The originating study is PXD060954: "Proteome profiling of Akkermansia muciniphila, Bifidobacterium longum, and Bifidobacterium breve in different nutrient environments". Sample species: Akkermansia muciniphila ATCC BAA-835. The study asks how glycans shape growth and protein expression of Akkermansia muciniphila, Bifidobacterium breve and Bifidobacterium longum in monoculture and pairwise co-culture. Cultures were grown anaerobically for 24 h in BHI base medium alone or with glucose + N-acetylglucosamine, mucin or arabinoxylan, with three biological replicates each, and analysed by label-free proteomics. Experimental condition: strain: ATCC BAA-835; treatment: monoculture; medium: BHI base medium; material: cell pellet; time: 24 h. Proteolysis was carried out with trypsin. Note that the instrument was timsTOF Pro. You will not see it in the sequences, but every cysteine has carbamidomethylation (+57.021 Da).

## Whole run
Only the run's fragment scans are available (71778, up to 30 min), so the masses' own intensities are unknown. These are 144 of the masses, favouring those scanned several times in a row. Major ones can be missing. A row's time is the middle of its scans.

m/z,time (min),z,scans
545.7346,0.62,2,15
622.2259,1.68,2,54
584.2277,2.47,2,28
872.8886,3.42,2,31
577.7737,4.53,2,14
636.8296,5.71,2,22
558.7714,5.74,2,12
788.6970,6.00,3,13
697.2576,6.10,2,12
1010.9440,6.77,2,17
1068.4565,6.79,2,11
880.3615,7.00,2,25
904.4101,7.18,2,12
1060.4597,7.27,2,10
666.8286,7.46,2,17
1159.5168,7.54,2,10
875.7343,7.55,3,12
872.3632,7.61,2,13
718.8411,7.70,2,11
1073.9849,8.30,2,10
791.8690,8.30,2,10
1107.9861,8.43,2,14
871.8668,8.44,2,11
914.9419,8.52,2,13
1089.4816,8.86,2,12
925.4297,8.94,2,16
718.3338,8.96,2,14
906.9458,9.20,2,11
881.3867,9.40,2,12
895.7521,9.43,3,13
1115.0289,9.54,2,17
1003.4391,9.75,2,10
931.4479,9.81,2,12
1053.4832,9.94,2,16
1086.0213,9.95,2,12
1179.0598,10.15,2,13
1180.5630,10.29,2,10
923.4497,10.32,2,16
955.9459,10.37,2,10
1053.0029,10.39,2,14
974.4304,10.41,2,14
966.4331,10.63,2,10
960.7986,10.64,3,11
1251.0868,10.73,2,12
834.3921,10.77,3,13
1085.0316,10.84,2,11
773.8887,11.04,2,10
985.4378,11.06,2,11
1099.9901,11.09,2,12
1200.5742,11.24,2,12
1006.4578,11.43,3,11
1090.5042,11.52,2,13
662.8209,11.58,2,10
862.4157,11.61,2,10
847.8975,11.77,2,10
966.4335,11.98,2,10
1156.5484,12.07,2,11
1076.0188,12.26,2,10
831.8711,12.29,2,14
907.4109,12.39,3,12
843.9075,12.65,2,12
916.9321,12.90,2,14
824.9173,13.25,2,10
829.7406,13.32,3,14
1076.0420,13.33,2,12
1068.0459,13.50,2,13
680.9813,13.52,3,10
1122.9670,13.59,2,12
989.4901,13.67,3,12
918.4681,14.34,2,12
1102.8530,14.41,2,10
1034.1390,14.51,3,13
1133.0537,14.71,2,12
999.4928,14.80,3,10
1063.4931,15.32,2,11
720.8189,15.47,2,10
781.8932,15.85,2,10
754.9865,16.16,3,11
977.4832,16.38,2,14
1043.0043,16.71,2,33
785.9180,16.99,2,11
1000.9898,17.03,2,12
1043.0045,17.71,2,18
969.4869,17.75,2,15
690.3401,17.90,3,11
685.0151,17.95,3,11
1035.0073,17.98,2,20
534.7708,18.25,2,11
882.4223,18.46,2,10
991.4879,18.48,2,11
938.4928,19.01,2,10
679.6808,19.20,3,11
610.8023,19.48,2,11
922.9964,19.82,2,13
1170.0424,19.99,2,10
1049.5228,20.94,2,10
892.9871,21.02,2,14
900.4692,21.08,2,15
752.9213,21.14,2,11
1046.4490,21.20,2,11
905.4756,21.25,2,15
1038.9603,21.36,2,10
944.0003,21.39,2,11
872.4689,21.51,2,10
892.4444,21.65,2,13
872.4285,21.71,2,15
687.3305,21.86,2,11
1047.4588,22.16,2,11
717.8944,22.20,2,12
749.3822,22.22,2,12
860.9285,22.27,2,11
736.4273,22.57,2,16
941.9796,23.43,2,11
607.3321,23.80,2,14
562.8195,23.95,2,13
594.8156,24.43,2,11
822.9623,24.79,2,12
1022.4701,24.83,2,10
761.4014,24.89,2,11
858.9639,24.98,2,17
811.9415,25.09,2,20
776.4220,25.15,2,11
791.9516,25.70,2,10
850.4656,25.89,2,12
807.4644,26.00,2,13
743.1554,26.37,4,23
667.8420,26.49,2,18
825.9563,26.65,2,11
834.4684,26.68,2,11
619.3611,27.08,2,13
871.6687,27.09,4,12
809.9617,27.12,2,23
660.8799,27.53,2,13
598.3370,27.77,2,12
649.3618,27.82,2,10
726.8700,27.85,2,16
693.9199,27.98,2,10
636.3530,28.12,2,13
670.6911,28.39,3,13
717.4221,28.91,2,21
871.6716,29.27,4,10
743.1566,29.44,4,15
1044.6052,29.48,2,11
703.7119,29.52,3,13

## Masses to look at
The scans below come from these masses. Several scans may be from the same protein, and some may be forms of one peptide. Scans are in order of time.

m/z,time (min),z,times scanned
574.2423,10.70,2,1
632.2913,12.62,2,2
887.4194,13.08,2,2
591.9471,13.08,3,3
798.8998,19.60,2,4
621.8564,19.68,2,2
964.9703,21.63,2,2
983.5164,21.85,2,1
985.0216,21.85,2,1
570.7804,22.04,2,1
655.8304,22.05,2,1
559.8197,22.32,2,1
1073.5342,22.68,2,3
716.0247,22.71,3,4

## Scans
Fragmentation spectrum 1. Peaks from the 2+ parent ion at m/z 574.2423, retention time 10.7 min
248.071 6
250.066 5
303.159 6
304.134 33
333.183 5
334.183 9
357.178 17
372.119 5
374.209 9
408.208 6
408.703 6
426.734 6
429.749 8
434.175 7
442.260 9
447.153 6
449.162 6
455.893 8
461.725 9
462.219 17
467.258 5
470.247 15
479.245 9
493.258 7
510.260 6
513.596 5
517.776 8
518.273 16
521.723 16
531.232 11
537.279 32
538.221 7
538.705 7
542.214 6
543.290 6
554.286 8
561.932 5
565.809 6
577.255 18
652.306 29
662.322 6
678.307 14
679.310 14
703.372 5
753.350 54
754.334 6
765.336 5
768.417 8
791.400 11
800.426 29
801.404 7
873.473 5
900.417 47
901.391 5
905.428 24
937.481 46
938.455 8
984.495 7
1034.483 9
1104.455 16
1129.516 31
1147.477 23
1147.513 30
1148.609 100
Likeliest peptide: SCFTDYQAR - 0.99
Protein: Serine--tRNA ligase (serS, B2UPP6)
Fragment annotation: 248.071 is b2, 374.209 is y3, 521.723 is y8-H2O^2, 537.279 is y4, 652.306 is y5, 753.350 is y6, 900.417 is y7, 1147.477 is precursor

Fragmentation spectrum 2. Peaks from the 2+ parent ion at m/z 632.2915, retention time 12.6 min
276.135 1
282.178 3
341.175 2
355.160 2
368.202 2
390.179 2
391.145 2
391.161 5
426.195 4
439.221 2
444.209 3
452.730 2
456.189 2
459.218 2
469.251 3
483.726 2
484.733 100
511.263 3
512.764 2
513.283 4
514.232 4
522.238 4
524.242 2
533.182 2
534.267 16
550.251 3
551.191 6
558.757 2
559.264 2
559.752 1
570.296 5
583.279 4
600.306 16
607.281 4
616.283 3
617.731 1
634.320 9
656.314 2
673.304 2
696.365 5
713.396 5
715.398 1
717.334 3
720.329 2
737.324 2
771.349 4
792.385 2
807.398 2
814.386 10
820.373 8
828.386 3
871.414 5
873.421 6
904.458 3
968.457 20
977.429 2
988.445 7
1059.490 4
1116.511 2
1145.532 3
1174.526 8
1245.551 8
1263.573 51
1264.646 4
Likeliest peptide: FGADCIRPEQA - 0.99
Protein: Serine--tRNA ligase (serS, B2UPP6)
Fragment annotation: 276.135 is b3, 355.160 is internal PEQ, 391.161 is b4, 426.195 is y4-H2O, 444.209 is y4, 459.218 is b8^2, 511.263 is internal RPEQ, 533.182 is b5-H2O, 550.251 is y10-NH3^2, 551.191 is b5, 558.757 is y10^2, 559.264 is y10^2+i, 583.279 is y5-NH3, 600.306 is y5, 696.365 is y6-NH3, 713.396 is y6, 792.385 is a7, 820.373 is b7, 873.421 is y7, 988.445 is y8, 1059.490 is y9, 1116.511 is y10, 1174.526 is b10, 1263.573 is precursor

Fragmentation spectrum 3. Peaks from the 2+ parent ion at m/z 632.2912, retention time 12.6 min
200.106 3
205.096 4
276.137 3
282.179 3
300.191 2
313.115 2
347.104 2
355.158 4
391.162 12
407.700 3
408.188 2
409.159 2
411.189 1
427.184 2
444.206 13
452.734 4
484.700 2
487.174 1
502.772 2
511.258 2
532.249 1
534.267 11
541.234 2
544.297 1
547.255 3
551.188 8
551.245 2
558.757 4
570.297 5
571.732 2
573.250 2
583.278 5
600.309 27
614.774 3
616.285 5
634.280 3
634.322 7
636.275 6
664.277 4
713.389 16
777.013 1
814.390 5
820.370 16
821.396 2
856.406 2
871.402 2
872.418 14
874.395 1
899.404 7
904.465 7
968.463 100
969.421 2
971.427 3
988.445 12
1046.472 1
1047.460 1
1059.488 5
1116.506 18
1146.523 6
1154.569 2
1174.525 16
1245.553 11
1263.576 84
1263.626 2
The same precursor as scan 2 and at about the same time. The peaks in common include scan 2's b10, y4, y5, y6, y8, y9, y10 and y10^2.
Likeliest peptide: FGADCIRPEQA - 0.99
Protein: Serine--tRNA ligase (serS, B2UPP6)
Fragment annotation: 205.096 is b2, 276.137 is b3, 347.104 is internal ADC, 355.158 is internal PEQ, 391.162 is b4, 427.184 is y4-NH3, 444.206 is y4, 511.258 is internal RPEQ, 551.188 is b5, 558.757 is y10^2, 583.278 is y5-NH3, 600.309 is y5, 636.275 is a6, 664.277 is b6, 713.389 is y6, 820.370 is b7, 856.406 is y7-NH3, 899.404 is b8-H2O, 971.427 is y8-NH3, 988.445 is y8, 1046.472 is b9, 1059.488 is y9, 1116.506 is y10, 1174.525 is b10, 1263.576 is precursor

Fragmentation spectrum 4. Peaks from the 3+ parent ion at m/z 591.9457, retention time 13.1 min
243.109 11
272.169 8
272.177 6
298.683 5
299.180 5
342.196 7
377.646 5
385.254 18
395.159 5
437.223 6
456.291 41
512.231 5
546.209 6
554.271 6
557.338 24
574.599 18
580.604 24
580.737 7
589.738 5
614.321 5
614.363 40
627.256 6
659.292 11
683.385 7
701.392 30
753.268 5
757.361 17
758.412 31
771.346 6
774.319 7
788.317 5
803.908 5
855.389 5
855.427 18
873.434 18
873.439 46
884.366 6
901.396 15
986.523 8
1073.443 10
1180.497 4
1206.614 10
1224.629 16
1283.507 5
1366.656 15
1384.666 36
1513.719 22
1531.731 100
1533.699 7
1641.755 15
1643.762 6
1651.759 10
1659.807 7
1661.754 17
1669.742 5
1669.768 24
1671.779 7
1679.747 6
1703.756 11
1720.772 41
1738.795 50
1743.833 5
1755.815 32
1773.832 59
Likeliest peptide: NQFCHTLN[Deamidated]GSGTALPR - 0.99
Protein: Serine--tRNA ligase (serS, B2UPP6)
Fragment annotation: 243.109 is b2, 272.169 is y2, 342.196 is y7-H2O^2, 385.254 is y3, 437.223 is y9^2, 456.291 is y4, 512.231 is internal CHTL, 546.209 is internal FCHT, 557.338 is y5, 580.737 is b10^2, 614.363 is y6, 683.385 is y7-H2O, 701.392 is y7, 757.361 is y14-H2O^2, 758.412 is y8, 788.317 is b6, 855.427 is y9-H2O, 873.439 is y9, 884.366 is b7-NH3, 901.396 is b7, 986.523 is y10, 1073.443 is b9, 1206.614 is y12-H2O, 1224.629 is y12, 1366.656 is y13-H2O, 1384.666 is y13, 1513.719 is y14-H2O, 1531.731 is y14, 1773.832 is precursor

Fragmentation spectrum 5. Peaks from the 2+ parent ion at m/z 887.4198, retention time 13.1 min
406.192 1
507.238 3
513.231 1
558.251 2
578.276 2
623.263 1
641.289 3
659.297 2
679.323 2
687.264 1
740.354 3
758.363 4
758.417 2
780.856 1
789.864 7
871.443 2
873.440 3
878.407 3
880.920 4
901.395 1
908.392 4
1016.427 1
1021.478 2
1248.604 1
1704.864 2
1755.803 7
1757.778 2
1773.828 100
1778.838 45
The same neutral mass as scan 4, in a different charge state and at about the same time. Recurring here: scan 4's b7, y8 and y9.
Likeliest peptide: NQFCHTLN[Deamidated]GSGTALPR - 0.60
Protein: Serine--tRNA ligase (serS, B2UPP6), if the peptide is right
Fragment annotation: 687.264 is b5, 758.417 is y8, 873.440 is y9, 878.407 is precursor-H2O^2, 901.395 is b7, 1016.427 is b8, 1773.828 is precursor

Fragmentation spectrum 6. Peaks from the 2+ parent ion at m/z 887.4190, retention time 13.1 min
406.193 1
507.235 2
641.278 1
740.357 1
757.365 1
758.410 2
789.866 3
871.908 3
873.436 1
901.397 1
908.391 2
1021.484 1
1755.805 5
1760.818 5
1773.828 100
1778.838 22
Same neutral mass as scan 4, at another charge and at about the same time. Recurring here: that scan's b7, y8 and y9.
Likeliest peptide: NQFCHTLN[Deamidated]GSGTALPR - 0.60
Protein: Serine--tRNA ligase (serS, B2UPP6), if the peptide is right
Fragment annotation: 757.365 is y14-H2O^2, 758.410 is y8, 873.436 is y9, 901.397 is b7, 1773.828 is precursor

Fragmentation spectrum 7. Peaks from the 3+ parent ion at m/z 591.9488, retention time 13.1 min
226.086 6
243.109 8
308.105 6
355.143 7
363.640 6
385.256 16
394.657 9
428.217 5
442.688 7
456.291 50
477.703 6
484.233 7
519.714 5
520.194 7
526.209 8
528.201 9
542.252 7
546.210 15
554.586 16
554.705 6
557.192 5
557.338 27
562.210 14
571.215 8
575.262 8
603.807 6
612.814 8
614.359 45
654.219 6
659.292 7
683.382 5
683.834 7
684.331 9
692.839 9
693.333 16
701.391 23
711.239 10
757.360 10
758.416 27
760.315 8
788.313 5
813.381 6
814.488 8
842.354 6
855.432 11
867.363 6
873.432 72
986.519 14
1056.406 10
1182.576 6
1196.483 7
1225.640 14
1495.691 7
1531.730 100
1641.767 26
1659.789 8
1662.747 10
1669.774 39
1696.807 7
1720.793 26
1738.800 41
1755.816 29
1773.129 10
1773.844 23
Same precursor as scan 4 and at about the same time. Recurring here: scan 4's y4, y5, y6, y7, y8, y9, y10 and y14.
Likeliest peptide: NQFCHTLN[Deamidated]GSGTALPR - 0.99
Protein: Serine--tRNA ligase (serS, B2UPP6)
Fragment annotation: 226.086 is b2-NH3, 243.109 is b2, 308.105 is internal FC, 385.256 is y3, 394.657 is b6^2, 428.217 is y9-H2O^2, 442.688 is b7-NH3^2, 456.291 is y4, 546.210 is internal FCHT, 557.338 is y5, 603.807 is y12-H2O^2, 612.814 is y12^2, 614.359 is y6, 683.382 is y7-H2O, 683.834 is y13-H2O^2, 684.331 is y13-NH3^2, 692.839 is y13^2, 701.391 is y7, 757.360 is y14-H2O^2, 758.416 is y8, 760.315 is a6, 788.313 is b6, 855.432 is y9-H2O, 873.432 is y9, 986.519 is y10, 1056.406 is b9-NH3, 1531.730 is y14, 1641.767 is y15-H2O, 1659.789 is y15

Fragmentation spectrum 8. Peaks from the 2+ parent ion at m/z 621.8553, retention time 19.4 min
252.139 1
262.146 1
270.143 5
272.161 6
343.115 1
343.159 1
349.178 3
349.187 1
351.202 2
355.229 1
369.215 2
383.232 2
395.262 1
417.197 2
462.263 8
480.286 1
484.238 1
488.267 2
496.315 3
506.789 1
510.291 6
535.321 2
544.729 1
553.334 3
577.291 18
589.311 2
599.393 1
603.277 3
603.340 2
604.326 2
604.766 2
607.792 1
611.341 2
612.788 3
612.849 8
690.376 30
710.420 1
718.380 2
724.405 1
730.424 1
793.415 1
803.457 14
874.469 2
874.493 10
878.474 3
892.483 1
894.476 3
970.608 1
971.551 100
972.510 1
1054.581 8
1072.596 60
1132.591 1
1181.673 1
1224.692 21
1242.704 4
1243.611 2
Likeliest peptide: AVTPAILDLSSR - 0.99
Protein: Polysulphide reductase NrfD (Amuc_1872, B2UN75)
Fragment annotation: 270.143 is internal TPA, 272.161 is b3, 349.187 is y3, 351.202 is b4-H2O, 369.215 is b4, 395.262 is internal PAIL, 462.263 is y4, 510.291 is internal PAILD, 535.321 is b6-H2O, 553.334 is b6, 577.291 is y5, 612.849 is precursor-H2O^2, 690.376 is y6, 803.457 is y7, 874.493 is y8, 971.551 is y9, 1054.581 is y10-H2O, 1072.596 is y10, 1242.704 is precursor

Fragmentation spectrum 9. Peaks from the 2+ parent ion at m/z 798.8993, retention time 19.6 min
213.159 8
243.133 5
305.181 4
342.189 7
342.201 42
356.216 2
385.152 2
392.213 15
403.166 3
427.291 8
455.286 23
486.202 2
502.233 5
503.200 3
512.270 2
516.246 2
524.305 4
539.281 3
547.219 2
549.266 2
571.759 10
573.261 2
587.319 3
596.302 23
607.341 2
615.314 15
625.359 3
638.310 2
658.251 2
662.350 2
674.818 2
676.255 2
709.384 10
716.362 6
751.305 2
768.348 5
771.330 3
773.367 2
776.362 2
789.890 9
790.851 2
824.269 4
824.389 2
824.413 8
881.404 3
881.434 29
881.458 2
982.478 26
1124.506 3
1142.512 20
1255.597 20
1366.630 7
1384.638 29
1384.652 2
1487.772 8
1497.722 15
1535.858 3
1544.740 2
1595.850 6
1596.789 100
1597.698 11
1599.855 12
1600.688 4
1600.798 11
Likeliest peptide: VIELCTGDLGFSSAK - 0.99
Protein: Serine--tRNA ligase (serS, B2UPP6)
Fragment annotation: 213.159 is b2, 243.133 is internal IE, 305.181 is y3, 342.201 is b3, 356.216 is internal IEL, 385.152 is internal ELC-H2O, 392.213 is y4, 403.166 is internal ELC, 427.291 is a4, 455.286 is b4, 516.246 is internal IELC, 539.281 is y5, 571.759 is y11^2, 587.319 is a5, 596.302 is y6, 615.314 is b5, 709.384 is y7, 716.362 is b6, 789.890 is precursor-H2O^2, 824.413 is y8, 881.434 is y9, 982.478 is y10, 1124.506 is y11-H2O, 1142.512 is y11, 1255.597 is y12, 1366.630 is y13-H2O, 1384.638 is y13, 1497.722 is y14, 1596.789 is precursor

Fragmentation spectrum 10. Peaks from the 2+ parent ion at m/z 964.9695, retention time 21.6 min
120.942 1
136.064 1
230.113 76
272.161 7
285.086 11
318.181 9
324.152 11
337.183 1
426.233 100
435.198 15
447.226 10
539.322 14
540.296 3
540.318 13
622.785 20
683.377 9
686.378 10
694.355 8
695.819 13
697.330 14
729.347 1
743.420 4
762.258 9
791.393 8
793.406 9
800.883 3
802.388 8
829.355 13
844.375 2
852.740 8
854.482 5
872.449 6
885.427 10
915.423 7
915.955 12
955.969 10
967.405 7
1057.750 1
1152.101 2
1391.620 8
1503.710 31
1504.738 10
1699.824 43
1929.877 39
Likeliest peptide: not identified

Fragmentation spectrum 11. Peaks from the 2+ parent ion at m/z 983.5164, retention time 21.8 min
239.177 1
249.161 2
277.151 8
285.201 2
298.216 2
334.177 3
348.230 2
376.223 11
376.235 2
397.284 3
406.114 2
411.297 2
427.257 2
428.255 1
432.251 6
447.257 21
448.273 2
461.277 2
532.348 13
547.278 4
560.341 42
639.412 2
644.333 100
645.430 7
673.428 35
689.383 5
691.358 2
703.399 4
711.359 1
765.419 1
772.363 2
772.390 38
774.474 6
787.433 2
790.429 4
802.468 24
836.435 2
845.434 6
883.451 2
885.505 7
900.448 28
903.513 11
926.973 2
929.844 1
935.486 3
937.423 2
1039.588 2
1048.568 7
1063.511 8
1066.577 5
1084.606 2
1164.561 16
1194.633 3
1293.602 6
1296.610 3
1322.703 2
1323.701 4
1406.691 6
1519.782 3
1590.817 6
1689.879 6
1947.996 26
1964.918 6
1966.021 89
Likeliest peptide: LYVALLETYQQPDGSIR - 0.99
Protein: Serine--tRNA ligase (serS, B2UPP6)
Fragment annotation: 249.161 is a2, 277.151 is b2, 334.177 is internal YVA, 348.230 is a3, 376.223 is b3, 432.251 is y4, 447.257 is b4, 532.348 is a5, 547.278 is y5, 560.341 is b5, 644.333 is y6, 645.430 is a6, 673.428 is b6, 772.390 is y7, 774.474 is a7, 802.468 is b7, 836.435 is y15-H2O^2, 845.434 is y15^2, 885.505 is b8-H2O, 900.448 is y8, 903.513 is b8, 926.973 is y16^2, 1048.568 is b9-H2O, 1063.511 is y9, 1066.577 is b9, 1164.561 is y10, 1194.633 is b10, 1293.602 is y11, 1322.703 is b11, 1406.691 is y12, 1519.782 is y13, 1590.817 is y14, 1689.879 is y15, 1966.021 is precursor

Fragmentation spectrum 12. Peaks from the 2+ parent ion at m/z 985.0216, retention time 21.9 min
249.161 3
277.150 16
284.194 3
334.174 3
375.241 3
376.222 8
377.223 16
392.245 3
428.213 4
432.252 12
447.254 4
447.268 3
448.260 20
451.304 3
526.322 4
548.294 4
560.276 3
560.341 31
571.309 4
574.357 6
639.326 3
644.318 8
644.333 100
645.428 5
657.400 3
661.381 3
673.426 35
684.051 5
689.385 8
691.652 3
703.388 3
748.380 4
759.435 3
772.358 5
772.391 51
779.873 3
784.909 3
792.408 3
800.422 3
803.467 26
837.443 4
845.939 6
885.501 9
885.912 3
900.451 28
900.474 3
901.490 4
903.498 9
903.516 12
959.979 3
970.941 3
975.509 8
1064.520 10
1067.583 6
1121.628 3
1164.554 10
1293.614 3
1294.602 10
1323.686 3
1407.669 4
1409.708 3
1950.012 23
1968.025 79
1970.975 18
Likeliest peptide: LYVALLETYQQPDGSIR via the M+3 peak - 0.99
Protein: Serine--tRNA ligase (serS, B2UPP6)
Fragment annotation: 249.161 is a2, 277.150 is b2, 284.194 is internal VAL, 334.174 is internal YVA, 376.222 is b3, 432.252 is y4, 447.254 is b4, 560.341 is b5, 644.333 is y6, 645.428 is a6, 673.426 is b6, 772.391 is y7, 885.501 is b8-H2O, 900.451 is y8, 903.516 is b8, 1164.554 is y10, 1293.614 is y11

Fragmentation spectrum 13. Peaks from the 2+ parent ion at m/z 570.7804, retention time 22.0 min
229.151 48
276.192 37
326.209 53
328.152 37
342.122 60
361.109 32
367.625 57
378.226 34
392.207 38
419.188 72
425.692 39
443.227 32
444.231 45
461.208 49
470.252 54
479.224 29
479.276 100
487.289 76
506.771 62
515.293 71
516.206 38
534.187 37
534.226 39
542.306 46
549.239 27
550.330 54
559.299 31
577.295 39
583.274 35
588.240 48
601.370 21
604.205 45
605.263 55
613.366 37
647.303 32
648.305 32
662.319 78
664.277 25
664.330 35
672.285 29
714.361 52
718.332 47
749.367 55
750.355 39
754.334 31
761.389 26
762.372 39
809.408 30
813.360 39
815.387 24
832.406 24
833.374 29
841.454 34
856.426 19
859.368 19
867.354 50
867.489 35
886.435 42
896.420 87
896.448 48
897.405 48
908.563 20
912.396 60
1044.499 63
Likeliest peptide: PFFSLCDVR - 0.75
Protein: Polysulphide reductase NrfD (Amuc_1872, B2UN75), if the peptide is right
Fragment annotation: 461.208 is b4-H2O, 479.224 is b4, 549.239 is y4, 662.319 is y5, 867.354 is b7, 896.420 is y7

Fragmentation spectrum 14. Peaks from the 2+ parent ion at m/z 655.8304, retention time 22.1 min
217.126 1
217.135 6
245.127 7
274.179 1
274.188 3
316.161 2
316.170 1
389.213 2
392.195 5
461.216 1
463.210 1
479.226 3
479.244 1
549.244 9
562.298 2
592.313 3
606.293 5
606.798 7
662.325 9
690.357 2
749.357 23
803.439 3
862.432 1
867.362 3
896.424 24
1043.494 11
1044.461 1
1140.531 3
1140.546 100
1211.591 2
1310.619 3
Likeliest peptide: VAPFFSLCDVR - 0.99
Protein: Polysulphide reductase NrfD (Amuc_1872, B2UN75)
Fragment annotation: 217.135 is internal PF-CO, 245.127 is internal PF, 274.188 is y2, 389.213 is y3, 392.195 is internal PFF, 479.226 is internal PFFS, 549.244 is y4, 562.298 is b5, 592.313 is internal PFFSL, 606.293 is y10^2, 606.798 is y10^2+i, 662.325 is y5, 749.357 is y6, 896.424 is y7, 1043.494 is y8, 1140.546 is y9, 1211.591 is y10

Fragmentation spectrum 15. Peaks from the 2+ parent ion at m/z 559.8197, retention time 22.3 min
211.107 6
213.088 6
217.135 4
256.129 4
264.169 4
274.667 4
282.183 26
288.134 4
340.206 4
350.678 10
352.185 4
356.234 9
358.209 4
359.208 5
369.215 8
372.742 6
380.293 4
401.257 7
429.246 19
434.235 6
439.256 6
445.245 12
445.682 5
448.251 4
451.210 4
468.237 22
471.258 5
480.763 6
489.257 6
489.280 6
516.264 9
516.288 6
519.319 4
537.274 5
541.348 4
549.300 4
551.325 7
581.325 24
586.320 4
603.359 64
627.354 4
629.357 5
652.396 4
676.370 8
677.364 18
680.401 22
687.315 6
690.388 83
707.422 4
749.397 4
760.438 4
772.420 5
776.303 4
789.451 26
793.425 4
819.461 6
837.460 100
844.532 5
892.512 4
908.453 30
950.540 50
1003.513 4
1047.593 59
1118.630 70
Likeliest peptide: APIFSPALFR - 0.50; else APLFSPALFR - 0.50
Mass alone cannot separate the I and L versions.
Protein: Major facilitator superfamily MFS_1 (Amuc_0774, B2UQ74)
Fragment annotation (top candidate): 256.129 is internal SPA, 264.169 is b3-H2O, 282.183 is b3, 358.209 is internal PIF, 429.246 is b4, 445.245 is internal PIFS, 489.280 is y4-NH3, 516.288 is b5, 603.359 is y5, 690.388 is y6, 819.461 is y7-H2O, 837.460 is y7, 950.540 is y8, 1047.593 is y9, 1118.630 is precursor
Probably co-isolated: VLDLMTPFGK, 2+, precursor 560.81. Ions: 448.251 is y4, 549.300 is y5, 793.425 is y7, 908.453 is y8

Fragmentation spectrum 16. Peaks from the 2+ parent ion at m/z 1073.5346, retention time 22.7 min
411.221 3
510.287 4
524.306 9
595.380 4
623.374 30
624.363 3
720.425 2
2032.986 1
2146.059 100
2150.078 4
Likeliest peptide: IPEALVPYFGADCIRPEQA - 0.90
Protein: Serine--tRNA ligase (serS, B2UPP6)
Fragment annotation: 411.221 is b4, 510.287 is internal PEALV, 524.306 is b5, 595.380 is a6, 623.374 is b6, 720.425 is b7, 2032.986 is y18, 2146.059 is precursor

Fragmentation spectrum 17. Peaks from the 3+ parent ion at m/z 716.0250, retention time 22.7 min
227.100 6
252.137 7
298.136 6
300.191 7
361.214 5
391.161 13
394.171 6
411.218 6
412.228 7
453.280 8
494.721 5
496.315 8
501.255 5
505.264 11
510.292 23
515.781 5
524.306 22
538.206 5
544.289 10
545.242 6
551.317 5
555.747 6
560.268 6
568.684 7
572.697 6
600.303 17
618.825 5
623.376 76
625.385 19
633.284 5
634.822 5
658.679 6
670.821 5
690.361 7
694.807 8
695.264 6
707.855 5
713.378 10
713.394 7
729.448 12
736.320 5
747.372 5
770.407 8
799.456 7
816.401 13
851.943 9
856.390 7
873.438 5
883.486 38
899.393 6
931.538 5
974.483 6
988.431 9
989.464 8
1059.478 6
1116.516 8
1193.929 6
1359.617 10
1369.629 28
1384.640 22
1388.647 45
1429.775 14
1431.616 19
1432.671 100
The same neutral mass as scan 16, in a different charge state and at about the same time. Shared peaks include that scan's b4, b5 and b6.
Likeliest peptide: IPEALVPYFGADCIRPEQA - 0.99
Protein: Serine--tRNA ligase (serS, B2UPP6)
Fragment annotation: 298.136 is internal PEA, 391.161 is internal FGAD, 411.218 is b4, 494.721 is y8^2, 510.292 is internal PEALV, 524.306 is b5, 600.303 is y5, 623.376 is b6, 713.394 is y6, 851.943 is b15^2, 856.390 is y7-NH3, 873.438 is y7, 883.486 is b8, 1059.478 is y9, 1116.516 is y10

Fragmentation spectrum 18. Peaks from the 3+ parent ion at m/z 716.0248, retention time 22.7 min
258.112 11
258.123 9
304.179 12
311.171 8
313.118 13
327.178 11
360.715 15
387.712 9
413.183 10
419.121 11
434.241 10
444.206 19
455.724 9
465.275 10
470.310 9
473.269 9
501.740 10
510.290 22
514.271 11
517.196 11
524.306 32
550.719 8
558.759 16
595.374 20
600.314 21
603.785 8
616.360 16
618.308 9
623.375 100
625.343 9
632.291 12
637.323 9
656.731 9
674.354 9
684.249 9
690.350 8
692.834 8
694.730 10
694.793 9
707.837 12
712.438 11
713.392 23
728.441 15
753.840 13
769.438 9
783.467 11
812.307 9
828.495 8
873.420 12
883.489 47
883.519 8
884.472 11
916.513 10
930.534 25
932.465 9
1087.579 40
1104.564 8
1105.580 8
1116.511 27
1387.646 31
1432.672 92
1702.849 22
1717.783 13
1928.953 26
Same precursor as scan 17 and at about the same time. Recurring here: scan 17's b5, b6, b8, y5, y6, y7 and y10.
Likeliest peptide: IPEALVPYFGADCIRPEQA - 0.99
Protein: Serine--tRNA ligase (serS, B2UPP6)
Fragment annotation: 444.206 is y4, 510.290 is internal PEALV, 524.306 is b5, 558.759 is y10^2, 600.314 is y5, 623.375 is b6, 632.291 is y11^2, 713.392 is y6, 753.840 is y13-NH3^2, 873.420 is y7, 883.489 is b8, 1087.579 is b10, 1116.511 is y10, 1702.849 is b15, 1928.953 is b17

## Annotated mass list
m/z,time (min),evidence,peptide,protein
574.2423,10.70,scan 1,SCFTDYQAR,serS
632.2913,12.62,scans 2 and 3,FGADCIRPEQA,serS
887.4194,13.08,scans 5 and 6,NQFCHTLN[Deamidated]GSGTALPR (uncertain),"serS, if the peptide is right"
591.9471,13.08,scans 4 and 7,NQFCHTLN[Deamidated]GSGTALPR,serS
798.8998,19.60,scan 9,VIELCTGDLGFSSAK,serS
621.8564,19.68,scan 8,AVTPAILDLSSR,Polysulphide reductase NrfD (B2UN75)
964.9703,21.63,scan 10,unknown,-
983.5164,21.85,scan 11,LYVALLETYQQPDGSIR,serS
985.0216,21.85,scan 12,LYVALLETYQQPDGSIR via the M+3 peak,serS
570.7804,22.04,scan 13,PFFSLCDVR (uncertain),"Polysulphide reductase NrfD (B2UN75), if the peptide is right"
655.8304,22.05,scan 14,VAPFFSLCDVR,Polysulphide reductase NrfD (B2UN75)
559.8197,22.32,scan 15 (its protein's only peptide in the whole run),APIFSPALFR (I or L uncertain),Major facilitator superfamily MFS_1 (B2UQ74) (rests on one peptide)
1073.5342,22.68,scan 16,IPEALVPYFGADCIRPEQA,serS
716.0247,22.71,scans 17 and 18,IPEALVPYFGADCIRPEQA,serS

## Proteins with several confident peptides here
- Scans 1, 2, 3, 4, 7, 9, 11, 12, 16, 17 and 18: 6 peptides of Serine--tRNA ligase (serS, B2UPP6). These scans cover residues 319-333, 354-362 and 375-426 of its 426 residues. Scans 5 and 6 may belong here too.
- Scans 8 and 14: 2 peptides of Polysulphide reductase NrfD (Amuc_1872, B2UN75). These scans cover residues 287-298 and 427-437 of its 448 residues. Scan 13 may belong here too.